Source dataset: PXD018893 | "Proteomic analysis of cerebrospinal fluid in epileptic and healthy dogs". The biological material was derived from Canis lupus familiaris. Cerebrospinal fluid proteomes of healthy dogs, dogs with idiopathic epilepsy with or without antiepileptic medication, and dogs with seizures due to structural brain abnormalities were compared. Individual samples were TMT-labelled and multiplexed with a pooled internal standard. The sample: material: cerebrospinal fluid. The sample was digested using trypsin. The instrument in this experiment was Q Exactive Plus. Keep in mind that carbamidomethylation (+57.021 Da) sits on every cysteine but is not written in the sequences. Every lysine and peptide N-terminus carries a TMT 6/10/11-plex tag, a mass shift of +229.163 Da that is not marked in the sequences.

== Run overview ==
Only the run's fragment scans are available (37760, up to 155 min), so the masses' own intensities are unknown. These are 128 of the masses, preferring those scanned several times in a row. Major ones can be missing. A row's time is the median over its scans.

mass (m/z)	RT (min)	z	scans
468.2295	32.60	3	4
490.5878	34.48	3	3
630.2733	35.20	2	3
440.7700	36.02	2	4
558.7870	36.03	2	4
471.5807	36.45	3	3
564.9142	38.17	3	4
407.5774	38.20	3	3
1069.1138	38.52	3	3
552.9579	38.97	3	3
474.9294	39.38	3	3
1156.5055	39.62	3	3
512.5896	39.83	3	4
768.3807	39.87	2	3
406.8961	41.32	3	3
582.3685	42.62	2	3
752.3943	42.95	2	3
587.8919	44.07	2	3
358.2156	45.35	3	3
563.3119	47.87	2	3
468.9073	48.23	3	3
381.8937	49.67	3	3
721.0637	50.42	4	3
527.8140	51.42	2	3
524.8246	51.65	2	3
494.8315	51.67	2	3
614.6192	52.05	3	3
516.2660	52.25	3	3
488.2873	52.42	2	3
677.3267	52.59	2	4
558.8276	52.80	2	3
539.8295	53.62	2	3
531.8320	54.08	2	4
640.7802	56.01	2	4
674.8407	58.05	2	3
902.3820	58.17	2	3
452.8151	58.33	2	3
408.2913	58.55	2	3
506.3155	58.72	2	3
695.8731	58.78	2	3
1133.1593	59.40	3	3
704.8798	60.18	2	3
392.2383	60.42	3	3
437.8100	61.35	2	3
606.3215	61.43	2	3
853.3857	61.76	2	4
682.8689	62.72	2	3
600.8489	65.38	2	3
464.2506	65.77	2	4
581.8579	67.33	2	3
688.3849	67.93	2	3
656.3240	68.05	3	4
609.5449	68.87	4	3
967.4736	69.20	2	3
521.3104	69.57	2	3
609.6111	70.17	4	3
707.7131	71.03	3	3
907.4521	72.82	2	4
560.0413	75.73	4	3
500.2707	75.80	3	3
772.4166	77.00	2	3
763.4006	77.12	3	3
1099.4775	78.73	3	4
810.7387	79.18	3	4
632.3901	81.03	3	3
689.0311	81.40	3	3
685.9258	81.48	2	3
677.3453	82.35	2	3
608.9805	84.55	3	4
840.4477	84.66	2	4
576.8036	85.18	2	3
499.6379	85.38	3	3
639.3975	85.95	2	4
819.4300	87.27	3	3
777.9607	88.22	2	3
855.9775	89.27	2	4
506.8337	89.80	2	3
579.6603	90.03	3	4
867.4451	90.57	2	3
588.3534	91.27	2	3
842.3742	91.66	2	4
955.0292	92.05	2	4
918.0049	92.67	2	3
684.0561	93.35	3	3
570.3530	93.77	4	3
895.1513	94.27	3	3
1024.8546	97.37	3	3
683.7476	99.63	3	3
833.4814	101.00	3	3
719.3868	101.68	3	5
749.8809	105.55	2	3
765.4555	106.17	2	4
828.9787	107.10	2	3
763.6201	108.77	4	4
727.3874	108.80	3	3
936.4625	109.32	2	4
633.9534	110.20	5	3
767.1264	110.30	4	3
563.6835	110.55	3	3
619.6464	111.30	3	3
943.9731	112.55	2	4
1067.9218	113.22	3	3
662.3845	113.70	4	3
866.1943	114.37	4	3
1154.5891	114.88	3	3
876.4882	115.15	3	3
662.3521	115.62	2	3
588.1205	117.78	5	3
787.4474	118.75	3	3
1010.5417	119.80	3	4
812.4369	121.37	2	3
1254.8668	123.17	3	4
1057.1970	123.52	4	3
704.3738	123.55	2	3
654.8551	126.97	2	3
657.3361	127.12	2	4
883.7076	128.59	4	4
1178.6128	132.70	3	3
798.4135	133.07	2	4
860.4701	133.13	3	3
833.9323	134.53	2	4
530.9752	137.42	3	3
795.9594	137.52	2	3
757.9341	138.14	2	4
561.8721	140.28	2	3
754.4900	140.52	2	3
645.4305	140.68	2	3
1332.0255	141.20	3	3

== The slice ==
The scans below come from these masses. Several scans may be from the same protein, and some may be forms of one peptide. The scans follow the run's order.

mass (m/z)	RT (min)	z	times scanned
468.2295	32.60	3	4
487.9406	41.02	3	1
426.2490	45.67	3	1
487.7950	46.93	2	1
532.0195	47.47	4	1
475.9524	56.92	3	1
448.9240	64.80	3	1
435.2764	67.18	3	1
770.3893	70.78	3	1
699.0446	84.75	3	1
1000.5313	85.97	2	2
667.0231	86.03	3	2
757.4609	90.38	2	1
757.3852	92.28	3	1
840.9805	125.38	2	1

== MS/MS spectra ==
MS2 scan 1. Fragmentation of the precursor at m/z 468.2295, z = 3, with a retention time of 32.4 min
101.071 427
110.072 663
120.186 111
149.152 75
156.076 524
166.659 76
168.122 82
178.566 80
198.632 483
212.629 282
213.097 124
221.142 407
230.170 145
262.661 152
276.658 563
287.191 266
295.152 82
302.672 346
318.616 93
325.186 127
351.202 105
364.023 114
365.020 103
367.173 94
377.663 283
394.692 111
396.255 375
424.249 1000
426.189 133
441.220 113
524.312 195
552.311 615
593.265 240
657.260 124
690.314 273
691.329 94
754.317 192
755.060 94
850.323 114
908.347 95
Proposed peptide: GHQPPPEM(+15.99)AGH, probability 0.85 / GHQPPP(+15.99)EMAGH, probability 0.10
Same sequence; the site is what is uncertain.
Source protein: Calsyntenin-3 (CLSTN3, A0A8I3S4W0)
Labelled peaks (top candidate):
m/z 424.249: b_2
m/z 110.072: imm H
m/z 552.311: b_3
m/z 276.658: b_3^2
m/z 156.076: y_1
m/z 101.071: imm Q
m/z 396.255: a_2
m/z 377.663: y_7^2
m/z 212.629: b_2^2
m/z 287.191: b_1
m/z 593.265: y_6-CH4SO
m/z 524.312: a_3
m/z 754.317: y_7
m/z 230.170: tag ion
m/z 426.189: y_8^2
m/z 325.186: b_4^2
m/z 657.260: y_6
m/z 213.097: y_2
m/z 367.173: y_4-CH4SO

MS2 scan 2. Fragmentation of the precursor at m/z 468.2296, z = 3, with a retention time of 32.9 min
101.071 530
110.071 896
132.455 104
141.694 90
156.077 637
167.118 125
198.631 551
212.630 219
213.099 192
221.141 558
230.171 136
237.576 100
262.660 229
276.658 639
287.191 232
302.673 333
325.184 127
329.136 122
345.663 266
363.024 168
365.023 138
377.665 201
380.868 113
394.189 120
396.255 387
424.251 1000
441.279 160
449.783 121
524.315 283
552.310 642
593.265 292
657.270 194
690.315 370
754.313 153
The same precursor as scan 1. Recurring here: scan 1's b_3, b_3^2, b_4^2, y_1, y_2, y_6, y_7 and y_7^2.
Proposed peptide: GHQPPPEM(+15.99)AGH, probability 0.85 / GHQPPP(+15.99)EMAGH, probability 0.15
Same sequence; the site is what is uncertain.
Source protein: Calsyntenin-3 (CLSTN3, A0A8I3S4W0)
Labelled peaks (top candidate):
m/z 424.251: b_2
m/z 110.071: imm H
m/z 552.310: b_3
m/z 276.658: b_3^2
m/z 156.077: y_1
m/z 101.071: imm Q
m/z 396.255: a_2
m/z 593.265: y_6-CH4SO
m/z 524.315: a_3
m/z 345.663: y_7-CH4SO^2
m/z 287.191: b_1
m/z 212.630: b_2^2
m/z 377.665: y_7^2
m/z 657.270: y_6
m/z 213.099: y_2
m/z 754.313: y_7
m/z 230.171: tag ion
m/z 325.184: b_4^2
m/z 329.136: y_6^2

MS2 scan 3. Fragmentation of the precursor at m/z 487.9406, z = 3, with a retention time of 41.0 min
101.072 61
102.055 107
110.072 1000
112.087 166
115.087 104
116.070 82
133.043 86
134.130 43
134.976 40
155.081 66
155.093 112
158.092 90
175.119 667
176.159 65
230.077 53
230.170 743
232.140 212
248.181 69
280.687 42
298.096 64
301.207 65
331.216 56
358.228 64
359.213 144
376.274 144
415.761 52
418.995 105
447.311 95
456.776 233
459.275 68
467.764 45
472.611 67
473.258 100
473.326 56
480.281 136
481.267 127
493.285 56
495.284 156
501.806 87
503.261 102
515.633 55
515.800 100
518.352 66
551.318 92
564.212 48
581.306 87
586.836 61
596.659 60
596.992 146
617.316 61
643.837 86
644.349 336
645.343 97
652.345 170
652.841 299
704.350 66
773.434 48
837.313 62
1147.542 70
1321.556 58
Proposed peptide: AGDKEAAADR, probability 0.99
Source protein: Contactin-2 (A0A8C0RH19)
Labelled peaks:
m/z 230.170: tag ion
m/z 175.119: y_1
m/z 644.349: b_9^2
m/z 112.087: imm R-NH3
m/z 495.284: y_7^2
m/z 480.281: b_5^2
m/z 102.055: imm E
m/z 503.261: y_5
m/z 515.800: b_6^2
m/z 473.258: b_3
m/z 551.318: b_7^2
m/z 158.092: y_1-NH3
m/z 581.306: y_9^2
m/z 301.207: b_1
m/z 358.228: b_2
m/z 586.836: b_8^2
m/z 415.761: b_4^2

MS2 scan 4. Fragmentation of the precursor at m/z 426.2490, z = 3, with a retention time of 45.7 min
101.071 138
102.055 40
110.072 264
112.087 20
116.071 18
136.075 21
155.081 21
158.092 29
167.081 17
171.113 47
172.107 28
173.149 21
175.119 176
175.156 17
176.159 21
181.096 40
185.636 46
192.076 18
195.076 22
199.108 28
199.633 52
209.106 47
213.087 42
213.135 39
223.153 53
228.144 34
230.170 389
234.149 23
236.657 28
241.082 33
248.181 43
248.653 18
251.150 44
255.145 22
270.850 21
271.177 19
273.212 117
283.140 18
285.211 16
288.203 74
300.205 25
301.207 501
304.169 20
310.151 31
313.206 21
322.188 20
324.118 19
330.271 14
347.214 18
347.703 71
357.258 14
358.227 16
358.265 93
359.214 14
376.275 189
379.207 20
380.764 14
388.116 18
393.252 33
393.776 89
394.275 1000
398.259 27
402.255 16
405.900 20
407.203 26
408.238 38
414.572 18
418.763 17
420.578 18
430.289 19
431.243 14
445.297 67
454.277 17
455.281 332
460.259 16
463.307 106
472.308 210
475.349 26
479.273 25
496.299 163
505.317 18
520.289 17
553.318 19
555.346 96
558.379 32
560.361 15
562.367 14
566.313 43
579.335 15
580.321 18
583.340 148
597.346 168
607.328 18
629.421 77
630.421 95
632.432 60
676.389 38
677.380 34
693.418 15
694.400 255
Proposed peptide: APGQPTAHLR, probability 0.99
Source protein: ADAM metallopeptidase with thrombospondin type 1 motif 1 (ADAMTS1, A0A8P0SDQ1)
Labelled peaks:
m/z 301.207: b_1
m/z 230.170: tag ion
m/z 455.281: b_3
m/z 110.072: imm H
m/z 694.400: y_6
m/z 175.119: y_1
m/z 597.346: y_5
m/z 496.299: y_4
m/z 583.340: b_4
m/z 101.071: imm Q
m/z 273.212: a_1
m/z 555.346: a_4
m/z 288.203: y_2
m/z 347.703: y_6^2
m/z 566.313: b_4-NH3
m/z 213.135: y_3^2
m/z 676.389: y_6-H2O
m/z 408.238: y_3-NH3
m/z 310.151: internal TAH
m/z 158.092: y_1-NH3
m/z 398.259: b_2
m/z 407.203: internal PTAH
m/z 479.273: y_4-NH3
m/z 322.188: internal AHL
m/z 112.087: imm R-NH3
m/z 271.177: y_2-NH3
m/z 420.578: parent-NH3^3
m/z 283.140: internal PGQ
m/z 580.321: y_5-NH3
m/z 248.653: y_4^2
m/z 520.289: internal PTAHL
m/z 579.335: y_5-H2O

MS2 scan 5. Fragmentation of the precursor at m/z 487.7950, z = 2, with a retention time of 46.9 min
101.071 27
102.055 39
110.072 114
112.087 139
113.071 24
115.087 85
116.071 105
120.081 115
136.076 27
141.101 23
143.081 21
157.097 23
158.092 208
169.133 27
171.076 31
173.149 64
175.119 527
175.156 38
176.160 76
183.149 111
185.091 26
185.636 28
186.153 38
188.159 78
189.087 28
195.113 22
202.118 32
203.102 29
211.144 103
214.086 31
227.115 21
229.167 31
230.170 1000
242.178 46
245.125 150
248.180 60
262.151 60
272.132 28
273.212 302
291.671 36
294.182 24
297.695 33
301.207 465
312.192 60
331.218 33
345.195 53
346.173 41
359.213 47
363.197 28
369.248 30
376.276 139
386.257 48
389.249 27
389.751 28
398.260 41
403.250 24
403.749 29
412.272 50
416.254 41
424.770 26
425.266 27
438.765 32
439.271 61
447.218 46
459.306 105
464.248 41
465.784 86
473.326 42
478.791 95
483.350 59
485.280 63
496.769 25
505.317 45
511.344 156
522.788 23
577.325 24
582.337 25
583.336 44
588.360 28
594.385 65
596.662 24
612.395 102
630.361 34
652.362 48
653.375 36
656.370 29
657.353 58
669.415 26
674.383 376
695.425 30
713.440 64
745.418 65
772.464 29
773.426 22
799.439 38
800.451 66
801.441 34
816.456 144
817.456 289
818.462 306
Proposed peptide: APITTSR, probability 0.99
Source protein: Synaptotagmin 4 (SYT4, A0A8P0NJ96)
Labelled peaks:
m/z 230.170: tag ion
m/z 175.119: y_1
m/z 301.207: b_1
m/z 674.383: y_6
m/z 273.212: a_1
m/z 158.092: y_1-NH3
m/z 511.344: b_3
m/z 245.125: y_2-NH3
m/z 112.087: imm R-NH3
m/z 612.395: b_4
m/z 478.791: parent-H2O^2
m/z 594.385: b_4-H2O
m/z 713.440: b_5
m/z 312.192: internal PIT
m/z 262.151: y_2
m/z 483.350: a_3
m/z 657.353: y_6-NH3
m/z 447.218: y_4-NH3
m/z 398.260: b_2
m/z 464.248: y_4
m/z 346.173: y_3-NH3
m/z 695.425: b_5-H2O
m/z 656.370: y_6-H2O
m/z 363.197: y_3
m/z 294.182: internal PIT-H2O
m/z 577.325: y_5

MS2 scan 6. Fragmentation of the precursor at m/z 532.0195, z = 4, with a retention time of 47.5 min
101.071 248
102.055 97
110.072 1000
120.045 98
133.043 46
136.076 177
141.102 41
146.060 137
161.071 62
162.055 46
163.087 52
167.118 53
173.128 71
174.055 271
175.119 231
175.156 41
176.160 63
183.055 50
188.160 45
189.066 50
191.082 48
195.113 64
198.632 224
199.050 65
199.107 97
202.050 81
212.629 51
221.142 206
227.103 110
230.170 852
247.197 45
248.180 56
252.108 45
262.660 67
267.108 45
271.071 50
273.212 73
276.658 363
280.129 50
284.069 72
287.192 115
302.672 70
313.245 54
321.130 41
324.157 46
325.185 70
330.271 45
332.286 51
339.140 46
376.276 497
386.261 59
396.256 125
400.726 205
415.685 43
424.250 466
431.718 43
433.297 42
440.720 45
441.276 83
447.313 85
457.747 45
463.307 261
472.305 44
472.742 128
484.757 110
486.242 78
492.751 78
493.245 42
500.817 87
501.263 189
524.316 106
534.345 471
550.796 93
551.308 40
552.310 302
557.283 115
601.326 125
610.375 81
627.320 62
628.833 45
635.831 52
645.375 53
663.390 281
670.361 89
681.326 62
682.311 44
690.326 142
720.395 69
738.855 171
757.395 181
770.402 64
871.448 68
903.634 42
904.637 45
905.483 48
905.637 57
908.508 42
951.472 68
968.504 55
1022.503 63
Against scan 2, this peptide measures about 722.38 Da heavier. The peaks in common include scan 2's b_1, b_2, b_2^2, b_3, b_3^2 and b_4^2. Moved by the same mass, divided by the ion's charge: scan 2's y_6^2 to 690.326 (y_13^2 here), y_7^2 to 738.855 (y_14^2 here).
Proposed peptide: GHQPPPEMAGHSLASSHR, probability 0.99
Source protein: Calsyntenin-3 (CLSTN3, A0A8I3S4W0)
Labelled peaks:
m/z 110.072: imm H
m/z 230.170: tag ion
m/z 424.250: b_2
m/z 276.658: b_3^2
m/z 552.310: b_3
m/z 101.071: imm Q
m/z 175.119: y_1
m/z 757.395: y_7
m/z 738.855: y_14^2
m/z 690.326: y_13^2
m/z 396.256: a_2
m/z 557.283: y_5
m/z 287.192: b_1
m/z 524.316: a_3
m/z 102.055: imm E
m/z 670.361: y_6
m/z 486.242: y_4
m/z 325.185: b_4^2
m/z 951.472: y_9
m/z 1022.503: y_10
m/z 681.326: y_13-H2O^2
m/z 212.629: b_2^2
m/z 324.157: internal PPE

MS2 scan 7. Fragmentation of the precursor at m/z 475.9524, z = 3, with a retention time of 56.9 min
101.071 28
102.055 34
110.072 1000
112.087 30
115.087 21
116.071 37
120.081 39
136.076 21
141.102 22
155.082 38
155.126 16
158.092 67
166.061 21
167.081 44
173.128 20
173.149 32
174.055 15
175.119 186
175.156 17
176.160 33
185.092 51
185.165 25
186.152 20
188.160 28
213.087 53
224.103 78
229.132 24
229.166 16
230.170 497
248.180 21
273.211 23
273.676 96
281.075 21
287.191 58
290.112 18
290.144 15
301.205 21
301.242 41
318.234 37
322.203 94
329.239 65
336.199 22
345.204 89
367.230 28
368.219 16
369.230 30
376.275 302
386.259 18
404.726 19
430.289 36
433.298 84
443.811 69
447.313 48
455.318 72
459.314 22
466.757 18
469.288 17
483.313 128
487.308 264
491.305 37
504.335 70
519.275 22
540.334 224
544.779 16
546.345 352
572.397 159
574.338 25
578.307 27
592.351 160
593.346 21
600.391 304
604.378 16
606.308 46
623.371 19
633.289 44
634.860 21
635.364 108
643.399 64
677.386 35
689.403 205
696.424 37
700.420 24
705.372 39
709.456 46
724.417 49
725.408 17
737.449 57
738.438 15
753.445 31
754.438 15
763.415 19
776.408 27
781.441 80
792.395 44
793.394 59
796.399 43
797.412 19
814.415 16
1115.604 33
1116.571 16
Proposed peptide: VTGLHPDTK, probability 0.80
Labelled peaks:
m/z 110.072: imm H
m/z 230.170: tag ion
m/z 600.391: b_4
m/z 376.275: y_1
m/z 487.308: b_3
m/z 689.403: y_4
m/z 592.351: y_3
m/z 572.397: a_4
m/z 345.204: y_4^2
m/z 329.239: b_1
m/z 737.449: b_5
m/z 709.456: a_5
m/z 301.242: a_1
m/z 430.289: b_2
m/z 369.230: b_5^2
m/z 574.338: y_3-H2O
m/z 459.314: a_3
m/z 336.199: y_4-H2O^2
m/z 404.726: y_5-H2O^2

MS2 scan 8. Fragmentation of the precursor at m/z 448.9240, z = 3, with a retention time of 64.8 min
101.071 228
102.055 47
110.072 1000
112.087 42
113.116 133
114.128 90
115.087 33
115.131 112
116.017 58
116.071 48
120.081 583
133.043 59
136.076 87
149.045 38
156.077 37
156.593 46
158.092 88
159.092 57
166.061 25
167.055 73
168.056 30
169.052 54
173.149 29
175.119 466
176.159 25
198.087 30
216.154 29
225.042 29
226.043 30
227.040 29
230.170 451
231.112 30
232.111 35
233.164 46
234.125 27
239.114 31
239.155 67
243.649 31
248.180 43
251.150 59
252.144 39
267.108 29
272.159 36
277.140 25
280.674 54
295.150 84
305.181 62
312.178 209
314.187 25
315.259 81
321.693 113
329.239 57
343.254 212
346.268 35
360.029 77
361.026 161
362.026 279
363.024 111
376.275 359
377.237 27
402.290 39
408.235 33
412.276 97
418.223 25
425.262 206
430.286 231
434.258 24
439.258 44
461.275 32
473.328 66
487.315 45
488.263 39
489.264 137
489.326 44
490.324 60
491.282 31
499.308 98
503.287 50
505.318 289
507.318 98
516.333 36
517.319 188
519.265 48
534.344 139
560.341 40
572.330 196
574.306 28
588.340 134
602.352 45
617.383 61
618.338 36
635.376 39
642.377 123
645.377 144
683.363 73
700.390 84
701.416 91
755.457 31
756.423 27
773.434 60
Proposed peptide: LSSQQFLHR, probability 0.99
Source protein: Calsyntenin-3 (CLSTN3, A0A8I3S4W0)
Labelled peaks:
m/z 110.072: imm H
m/z 120.081: imm F
m/z 175.119: y_1
m/z 230.170: tag ion
m/z 430.286: b_2
m/z 101.071: imm Q
m/z 343.254: b_1
m/z 312.178: y_2
m/z 425.262: y_3
m/z 572.330: y_4
m/z 517.319: b_3
m/z 645.377: b_4
m/z 499.308: b_3-H2O
m/z 412.276: b_2-H2O
m/z 158.092: y_1-NH3
m/z 700.390: y_5
m/z 295.150: y_2-NH3
m/z 315.259: a_1
m/z 683.363: y_5-NH3
m/z 617.383: a_4
m/z 773.434: b_5
m/z 251.150: internal LH
m/z 156.593: y_2^2
m/z 489.326: a_3
m/z 112.087: imm R-NH3
m/z 402.290: a_2
m/z 408.235: y_3-NH3

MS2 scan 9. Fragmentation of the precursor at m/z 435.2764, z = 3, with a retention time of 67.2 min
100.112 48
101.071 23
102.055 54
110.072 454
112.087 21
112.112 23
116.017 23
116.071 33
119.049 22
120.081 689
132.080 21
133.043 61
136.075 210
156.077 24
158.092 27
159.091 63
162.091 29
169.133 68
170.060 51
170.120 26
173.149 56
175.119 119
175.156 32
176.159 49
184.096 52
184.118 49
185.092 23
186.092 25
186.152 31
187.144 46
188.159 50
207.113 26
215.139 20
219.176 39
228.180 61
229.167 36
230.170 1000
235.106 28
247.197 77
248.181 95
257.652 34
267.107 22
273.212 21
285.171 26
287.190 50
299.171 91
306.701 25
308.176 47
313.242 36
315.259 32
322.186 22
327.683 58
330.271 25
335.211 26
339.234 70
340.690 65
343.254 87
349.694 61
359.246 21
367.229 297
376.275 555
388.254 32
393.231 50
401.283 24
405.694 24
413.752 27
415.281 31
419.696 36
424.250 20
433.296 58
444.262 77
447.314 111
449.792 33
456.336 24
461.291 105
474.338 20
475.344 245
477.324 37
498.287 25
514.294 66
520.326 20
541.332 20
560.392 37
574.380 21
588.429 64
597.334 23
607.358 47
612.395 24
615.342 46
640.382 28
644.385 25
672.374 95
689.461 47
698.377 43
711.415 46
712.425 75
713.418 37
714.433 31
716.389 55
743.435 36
Proposed peptide: HFTTLVK, probability 0.95
Source protein: Chitinase-3-like protein 1 (CHI3L1, A0A8C0M665)
Labelled peaks:
m/z 230.170: tag ion
m/z 120.081: imm F
m/z 376.275: y_1
m/z 110.072: imm H
m/z 367.229: b_1
m/z 475.344: y_2
m/z 299.171: b_3-H2O^2
m/z 339.234: a_1
m/z 514.294: b_2
m/z 588.429: y_3
m/z 349.694: b_4-H2O^2
m/z 716.389: b_4
m/z 184.118: b_1^2
m/z 308.176: b_3^2
m/z 615.342: b_3
m/z 698.377: b_4-H2O
m/z 257.652: b_2^2
m/z 597.334: b_3-H2O
m/z 359.246: y_1-NH3

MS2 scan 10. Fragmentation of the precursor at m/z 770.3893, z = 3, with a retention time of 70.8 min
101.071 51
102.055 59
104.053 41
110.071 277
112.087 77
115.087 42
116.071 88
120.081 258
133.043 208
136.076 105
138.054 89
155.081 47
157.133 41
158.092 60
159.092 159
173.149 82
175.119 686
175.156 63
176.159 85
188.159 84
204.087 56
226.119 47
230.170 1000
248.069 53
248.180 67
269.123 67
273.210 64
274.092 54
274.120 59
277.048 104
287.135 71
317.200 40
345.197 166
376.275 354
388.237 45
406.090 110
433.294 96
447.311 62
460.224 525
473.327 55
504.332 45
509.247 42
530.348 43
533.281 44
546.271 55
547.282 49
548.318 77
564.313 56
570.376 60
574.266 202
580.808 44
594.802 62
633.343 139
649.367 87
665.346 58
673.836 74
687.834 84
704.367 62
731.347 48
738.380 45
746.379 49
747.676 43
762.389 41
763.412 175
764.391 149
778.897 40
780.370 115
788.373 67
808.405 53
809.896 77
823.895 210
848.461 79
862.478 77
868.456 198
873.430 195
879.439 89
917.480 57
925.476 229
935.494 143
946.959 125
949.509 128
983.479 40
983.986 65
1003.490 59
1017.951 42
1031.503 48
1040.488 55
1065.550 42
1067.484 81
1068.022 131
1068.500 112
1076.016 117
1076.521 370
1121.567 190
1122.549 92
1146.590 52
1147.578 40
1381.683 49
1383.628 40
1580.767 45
Proposed peptide: DDNPCKGESGGAVFLER, probability 0.99
Source protein: Complement C2 (C2, A0A8I3NQQ5)
Labelled peaks:
m/z 230.170: tag ion
m/z 175.119: y_1
m/z 460.224: b_2
m/z 120.081: imm F
m/z 925.476: y_15^2
m/z 823.895: b_12^2
m/z 133.043: imm C(cam)
m/z 574.266: b_3
m/z 868.456: y_14^2
m/z 873.430: b_13^2
m/z 1121.567: y_11
m/z 345.197: b_1
m/z 764.391: parent-H2O^3
m/z 935.494: y_9
m/z 1068.022: b_16^2
m/z 946.959: b_14^2
m/z 687.834: b_8^2
m/z 848.461: y_8
m/z 112.087: imm R-NH3
m/z 287.135: y_2-NH3
m/z 788.373: b_11^2
m/z 594.802: b_6^2
m/z 158.092: y_1-NH3
m/z 102.055: imm E
m/z 917.480: y_9-H2O
m/z 564.313: y_4
m/z 546.271: a_3
m/z 547.282: y_4-NH3
m/z 731.347: b_9^2
m/z 317.200: a_1

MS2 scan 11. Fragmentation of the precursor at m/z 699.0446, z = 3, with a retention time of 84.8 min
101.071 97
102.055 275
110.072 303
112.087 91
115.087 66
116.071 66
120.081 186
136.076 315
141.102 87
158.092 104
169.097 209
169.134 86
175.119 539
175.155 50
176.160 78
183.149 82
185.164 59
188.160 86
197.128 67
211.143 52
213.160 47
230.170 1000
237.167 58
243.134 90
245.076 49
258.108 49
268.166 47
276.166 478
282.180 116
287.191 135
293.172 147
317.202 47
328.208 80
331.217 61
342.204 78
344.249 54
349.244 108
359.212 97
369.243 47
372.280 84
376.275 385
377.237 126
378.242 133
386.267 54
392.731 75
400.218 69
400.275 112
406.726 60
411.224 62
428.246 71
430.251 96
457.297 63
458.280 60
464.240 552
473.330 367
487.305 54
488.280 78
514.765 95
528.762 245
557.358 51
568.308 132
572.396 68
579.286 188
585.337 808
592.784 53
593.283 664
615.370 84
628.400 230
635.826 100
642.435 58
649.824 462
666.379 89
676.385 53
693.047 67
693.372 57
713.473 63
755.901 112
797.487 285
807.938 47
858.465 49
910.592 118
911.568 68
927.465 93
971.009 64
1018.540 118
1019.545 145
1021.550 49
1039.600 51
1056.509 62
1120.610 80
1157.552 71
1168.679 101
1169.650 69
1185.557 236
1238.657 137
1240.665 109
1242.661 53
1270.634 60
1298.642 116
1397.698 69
Proposed peptide: RPAEEDEELVLPALER, probability 0.99
Source protein: ADAM metallopeptidase with thrombospondin type 1 motif 1 (ADAMTS1, A0A8P0SDQ1)
Labelled peaks:
m/z 230.170: tag ion
m/z 585.337: y_5
m/z 593.283: b_8^2
m/z 464.240: b_6^2
m/z 175.119: y_1
m/z 649.824: b_9^2
m/z 797.487: y_7
m/z 102.055: imm E
m/z 528.762: b_7^2
m/z 1185.557: b_8
m/z 293.172: y_5^2
m/z 568.308: y_5-NH3
m/z 1298.642: b_9
m/z 282.180: internal LPA
m/z 755.901: b_11^2
m/z 158.092: y_1-NH3
m/z 927.465: b_6
m/z 112.087: imm R-NH3
m/z 666.379: b_4-NH3
m/z 342.204: b_4^2
m/z 488.280: y_4
m/z 400.218: y_3-NH3
m/z 1397.698: b_10
m/z 693.047: parent-H2O^3
m/z 1056.509: b_7
m/z 411.224: internal PALE
m/z 406.726: b_5^2
m/z 693.372: parent-NH3^3
m/z 386.267: b_1
m/z 1039.600: y_9

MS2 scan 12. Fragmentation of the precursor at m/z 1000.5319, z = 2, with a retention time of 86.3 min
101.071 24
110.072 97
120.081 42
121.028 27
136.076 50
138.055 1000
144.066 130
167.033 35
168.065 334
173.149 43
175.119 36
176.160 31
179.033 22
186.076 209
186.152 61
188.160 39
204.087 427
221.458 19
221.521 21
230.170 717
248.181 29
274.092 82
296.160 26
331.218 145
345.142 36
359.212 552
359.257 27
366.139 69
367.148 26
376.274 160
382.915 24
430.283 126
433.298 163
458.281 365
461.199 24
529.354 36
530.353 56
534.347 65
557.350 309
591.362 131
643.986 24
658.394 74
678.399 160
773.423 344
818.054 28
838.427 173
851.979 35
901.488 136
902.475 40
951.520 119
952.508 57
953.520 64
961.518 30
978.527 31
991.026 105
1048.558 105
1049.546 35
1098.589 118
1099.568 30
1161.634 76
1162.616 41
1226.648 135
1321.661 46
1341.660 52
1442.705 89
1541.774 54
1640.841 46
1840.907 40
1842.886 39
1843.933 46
Proposed peptide: EVVTDQFLCSGTGK via the M+1 peak, probability 0.99
Source protein: Complement C2 (C2, A0A8I3NQQ5)
Labelled peaks:
m/z 230.170: tag ion
m/z 359.212: b_1
m/z 458.281: b_2
m/z 773.423: b_5
m/z 557.350: b_3
m/z 838.427: y_6
m/z 433.298: y_2
m/z 678.399: y_5
m/z 376.274: y_1
m/z 331.218: a_1
m/z 901.488: b_6
m/z 1226.648: y_9
m/z 591.362: y_4
m/z 430.283: a_2
m/z 951.520: y_7
m/z 1098.589: y_8
m/z 1048.558: b_7
m/z 991.026: parent-H2O^2
m/z 1442.705: y_11
m/z 1161.634: b_8
m/z 658.394: b_4
m/z 534.347: y_3
m/z 530.353: a_3 iso1
m/z 1541.774: y_12
m/z 1341.660: y_10
m/z 1321.661: b_9
m/z 1640.841: y_13
m/z 120.081: imm F
m/z 529.354: a_3
m/z 345.142: internal TDQ
m/z 101.071: imm Q

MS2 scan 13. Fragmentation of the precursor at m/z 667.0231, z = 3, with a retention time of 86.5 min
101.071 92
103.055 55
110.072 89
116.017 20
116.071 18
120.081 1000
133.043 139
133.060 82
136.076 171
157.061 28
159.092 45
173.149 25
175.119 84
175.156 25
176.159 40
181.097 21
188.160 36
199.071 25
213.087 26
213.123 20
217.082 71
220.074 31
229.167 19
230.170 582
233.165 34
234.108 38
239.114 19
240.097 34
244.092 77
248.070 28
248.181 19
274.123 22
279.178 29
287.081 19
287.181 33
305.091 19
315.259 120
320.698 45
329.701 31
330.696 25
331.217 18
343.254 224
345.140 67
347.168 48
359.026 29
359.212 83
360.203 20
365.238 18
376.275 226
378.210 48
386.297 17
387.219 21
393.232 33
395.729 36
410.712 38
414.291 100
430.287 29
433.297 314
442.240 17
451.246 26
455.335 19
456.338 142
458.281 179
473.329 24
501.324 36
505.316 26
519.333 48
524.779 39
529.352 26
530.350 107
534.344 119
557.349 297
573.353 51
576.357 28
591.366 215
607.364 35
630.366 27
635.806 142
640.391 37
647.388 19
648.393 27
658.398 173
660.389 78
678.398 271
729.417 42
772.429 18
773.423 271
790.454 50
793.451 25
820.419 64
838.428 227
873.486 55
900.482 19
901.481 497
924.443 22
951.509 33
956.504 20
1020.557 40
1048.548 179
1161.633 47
Proposed peptide: EVVTDQFLCSGTGK, probability 0.99
Source protein: Complement C2 (C2, A0A8I3NQQ5)
Labelled peaks:
m/z 120.081: imm F
m/z 230.170: tag ion
m/z 901.481: b_6
m/z 433.297: y_2
m/z 557.349: b_3
m/z 678.398: y_5
m/z 773.423: b_5
m/z 838.428: y_6
m/z 376.275: y_1
m/z 591.366: y_4
m/z 458.281: b_2
m/z 1048.548: b_7
m/z 658.398: b_4
m/z 133.043: imm C(cam)
m/z 534.344: y_3
m/z 101.071: imm Q
m/z 359.212: b_1
m/z 660.389: y_5-H2O
m/z 244.092: internal DQ
m/z 217.082: internal TD
m/z 345.140: internal TDQ
m/z 820.419: y_6-H2O
m/z 873.486: a_6
m/z 573.353: y_4-H2O
m/z 1161.633: b_8
m/z 1020.557: a_7
m/z 410.712: y_6-H2O^2
m/z 640.391: b_4-H2O
m/z 951.509: y_7
m/z 287.181: y_4-H2O^2
m/z 220.074: internal CS-CO
m/z 430.287: a_2
m/z 248.070: internal CS
m/z 529.352: a_3
m/z 330.696: y_5-H2O^2
m/z 199.071: internal TD-H2O
m/z 274.123: internal LC
m/z 305.091: internal CSG
m/z 287.081: internal CSG-H2O
m/z 331.217: a_1

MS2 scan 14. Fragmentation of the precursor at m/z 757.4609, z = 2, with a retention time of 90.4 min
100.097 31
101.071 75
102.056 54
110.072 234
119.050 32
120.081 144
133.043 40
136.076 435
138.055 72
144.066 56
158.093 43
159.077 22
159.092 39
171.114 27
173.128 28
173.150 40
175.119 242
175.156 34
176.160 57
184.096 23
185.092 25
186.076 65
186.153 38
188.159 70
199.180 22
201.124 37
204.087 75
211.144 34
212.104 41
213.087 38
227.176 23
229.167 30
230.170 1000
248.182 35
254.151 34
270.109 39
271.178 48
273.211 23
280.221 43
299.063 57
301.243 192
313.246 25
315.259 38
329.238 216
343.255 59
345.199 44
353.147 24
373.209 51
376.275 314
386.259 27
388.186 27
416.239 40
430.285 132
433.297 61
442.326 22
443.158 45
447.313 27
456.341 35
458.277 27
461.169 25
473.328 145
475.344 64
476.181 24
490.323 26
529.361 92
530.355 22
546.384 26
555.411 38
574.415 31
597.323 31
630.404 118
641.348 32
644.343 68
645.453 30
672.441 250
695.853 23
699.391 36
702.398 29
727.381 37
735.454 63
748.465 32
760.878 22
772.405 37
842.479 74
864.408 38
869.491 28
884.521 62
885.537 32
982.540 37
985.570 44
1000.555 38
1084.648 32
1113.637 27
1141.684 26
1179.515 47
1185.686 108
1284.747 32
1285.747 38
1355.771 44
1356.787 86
Proposed peptide: VTVTPDGTLIIR, probability 0.99
Source protein: Contactin-2 (A0A8C0RH19)
Labelled peaks:
m/z 230.170: tag ion
m/z 672.441: y_6
m/z 175.119: y_1
m/z 329.238: b_1
m/z 301.243: a_1
m/z 430.285: b_2
m/z 630.404: b_4
m/z 1185.686: y_11
m/z 529.361: b_3
m/z 842.479: b_6
m/z 884.521: y_8
m/z 271.178: y_2-NH3
m/z 985.570: y_9
m/z 158.093: y_1-NH3
m/z 270.109: internal PDG
m/z 1000.555: b_8
m/z 982.540: b_8-H2O
m/z 748.465: parent-H2O^2
m/z 1084.648: y_10
m/z 597.323: internal PDGTLI
m/z 1113.637: b_9

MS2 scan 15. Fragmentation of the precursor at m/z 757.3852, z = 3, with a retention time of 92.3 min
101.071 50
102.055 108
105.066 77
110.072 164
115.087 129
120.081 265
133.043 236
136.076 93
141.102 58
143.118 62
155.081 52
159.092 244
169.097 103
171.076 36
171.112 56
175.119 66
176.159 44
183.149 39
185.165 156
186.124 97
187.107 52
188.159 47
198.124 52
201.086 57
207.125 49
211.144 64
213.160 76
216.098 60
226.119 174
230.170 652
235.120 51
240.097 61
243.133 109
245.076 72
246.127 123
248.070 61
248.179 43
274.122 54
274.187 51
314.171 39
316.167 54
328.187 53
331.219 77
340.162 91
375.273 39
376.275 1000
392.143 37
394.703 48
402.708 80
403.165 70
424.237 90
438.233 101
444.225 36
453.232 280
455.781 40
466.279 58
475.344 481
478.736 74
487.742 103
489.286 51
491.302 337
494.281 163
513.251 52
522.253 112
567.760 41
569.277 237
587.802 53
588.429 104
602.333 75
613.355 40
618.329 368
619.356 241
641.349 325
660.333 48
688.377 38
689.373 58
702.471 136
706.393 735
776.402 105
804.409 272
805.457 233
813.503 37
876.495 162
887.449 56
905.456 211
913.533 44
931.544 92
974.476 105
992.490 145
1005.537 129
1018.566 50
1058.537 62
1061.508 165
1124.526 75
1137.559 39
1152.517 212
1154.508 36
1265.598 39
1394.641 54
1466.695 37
Proposed peptide: TGTEWTSCIEAVSQDK, probability 0.99
Source protein: Complement C2 (C2, A0A8I3NQQ5)
Labelled peaks:
m/z 376.275: y_1
m/z 706.393: y_4
m/z 230.170: tag ion
m/z 618.329: b_4
m/z 491.302: y_2
m/z 804.409: b_5
m/z 159.092: imm W
m/z 619.356: y_3
m/z 133.043: imm C(cam)
m/z 805.457: y_5
m/z 1152.517: b_8
m/z 905.456: b_6
m/z 876.495: y_6
m/z 992.490: b_7
m/z 1005.537: y_7
m/z 102.055: imm E
m/z 974.476: b_7-H2O
m/z 331.219: b_1
m/z 602.333: y_3-NH3
m/z 1124.526: a_8
m/z 403.165: internal CIE
m/z 689.373: y_4-NH3
m/z 887.449: b_6-H2O
m/z 1394.641: b_10
m/z 489.286: b_3
m/z 101.071: imm Q
m/z 1265.598: b_9
m/z 314.171: internal IEA
m/z 688.377: y_4-H2O

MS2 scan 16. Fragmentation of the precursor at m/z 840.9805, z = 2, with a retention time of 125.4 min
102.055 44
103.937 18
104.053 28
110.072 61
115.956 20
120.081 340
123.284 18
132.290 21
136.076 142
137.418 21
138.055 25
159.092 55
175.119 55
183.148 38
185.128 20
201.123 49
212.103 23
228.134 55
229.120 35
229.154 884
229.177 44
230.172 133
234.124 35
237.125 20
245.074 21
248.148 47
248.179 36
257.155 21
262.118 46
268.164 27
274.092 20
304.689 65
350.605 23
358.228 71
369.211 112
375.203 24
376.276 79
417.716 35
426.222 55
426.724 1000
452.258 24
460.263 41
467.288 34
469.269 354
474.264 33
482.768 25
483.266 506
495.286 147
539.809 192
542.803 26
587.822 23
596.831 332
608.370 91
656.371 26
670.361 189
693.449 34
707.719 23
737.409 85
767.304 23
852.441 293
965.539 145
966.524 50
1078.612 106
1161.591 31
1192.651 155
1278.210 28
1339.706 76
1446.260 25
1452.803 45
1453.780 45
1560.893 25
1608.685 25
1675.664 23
Proposed peptide: QHLEDILNFLPL, probability 0.99
Source protein: Complement C2 (C2, A0A8I3NQQ5)
Labelled peaks:
m/z 229.154: y_2
m/z 483.266: b_6^2
m/z 120.081: imm F
m/z 596.831: b_8^2
m/z 852.441: b_5
m/z 539.809: b_7^2
m/z 670.361: b_9^2
m/z 1192.651: b_8
m/z 495.286: b_2
m/z 230.172: tag ion
m/z 1078.612: b_7
m/z 608.370: b_3
m/z 737.409: b_4
m/z 1339.706: b_9
m/z 358.228: b_1
m/z 110.072: imm H
m/z 228.134: internal LN
m/z 201.123: internal DI-CO
m/z 262.118: internal NF
m/z 1452.803: b_10
m/z 102.055: imm E
m/z 229.120: internal DI
m/z 234.124: internal NF-CO
m/z 467.288: a_2
m/z 474.264: b_6-H2O^2
m/z 375.203: internal LNF
m/z 587.822: b_8-H2O^2
m/z 245.074: internal ED

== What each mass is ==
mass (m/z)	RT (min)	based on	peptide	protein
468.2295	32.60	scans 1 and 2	GHQPPPEM(+15.99)AGH (site uncertain)	CLSTN3
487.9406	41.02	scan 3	AGDKEAAADR	Contactin-2 (A0A8C0RH19)
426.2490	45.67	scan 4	APGQPTAHLR	ADAMTS1
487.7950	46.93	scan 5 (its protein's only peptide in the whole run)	APITTSR	SYT4 (rests on one peptide)
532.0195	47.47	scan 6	GHQPPPEMAGHSLASSHR	CLSTN3
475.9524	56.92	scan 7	VTGLHPDTK (uncertain)	-
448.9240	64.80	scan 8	LSSQQFLHR	CLSTN3
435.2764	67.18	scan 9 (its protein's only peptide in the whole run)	HFTTLVK	CHI3L1 (rests on one peptide)
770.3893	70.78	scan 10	DDNPCKGESGGAVFLER	Complement C2 (A0A8I3NQQ5)
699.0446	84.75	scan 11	RPAEEDEELVLPALER	ADAMTS1
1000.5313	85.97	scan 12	EVVTDQFLCSGTGK via the M+1 peak	Complement C2 (A0A8I3NQQ5)
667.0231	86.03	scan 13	EVVTDQFLCSGTGK	Complement C2 (A0A8I3NQQ5)
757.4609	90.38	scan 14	VTVTPDGTLIIR	Contactin-2 (A0A8C0RH19)
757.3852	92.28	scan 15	TGTEWTSCIEAVSQDK	Complement C2 (A0A8I3NQQ5)
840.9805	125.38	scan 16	QHLEDILNFLPL	Complement C2 (A0A8I3NQQ5)

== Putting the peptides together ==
- Scans 1, 2, 6 and 8: 3 peptides of Calsyntenin-3 (CLSTN3, A0A8I3S4W0). These scans cover residues 903-929 of its 1045 residues.
- Scans 3 and 14: 2 peptides of Contactin-2 (A0A8C0RH19). These scans cover residues 465-476 and 817-826 of its 1003 residues.
- Scans 4 and 11: 2 peptides of ADAM metallopeptidase with thrombospondin type 1 motif 1 (ADAMTS1, A0A8P0SDQ1). These scans cover residues 46-71 of its 949 residues.
- Scans 10, 12, 13, 15 and 16: 4 peptides of Complement C2 (C2, A0A8I3NQQ5). These scans cover residues 666-681, 692-722 and 773-784 of its 784 residues.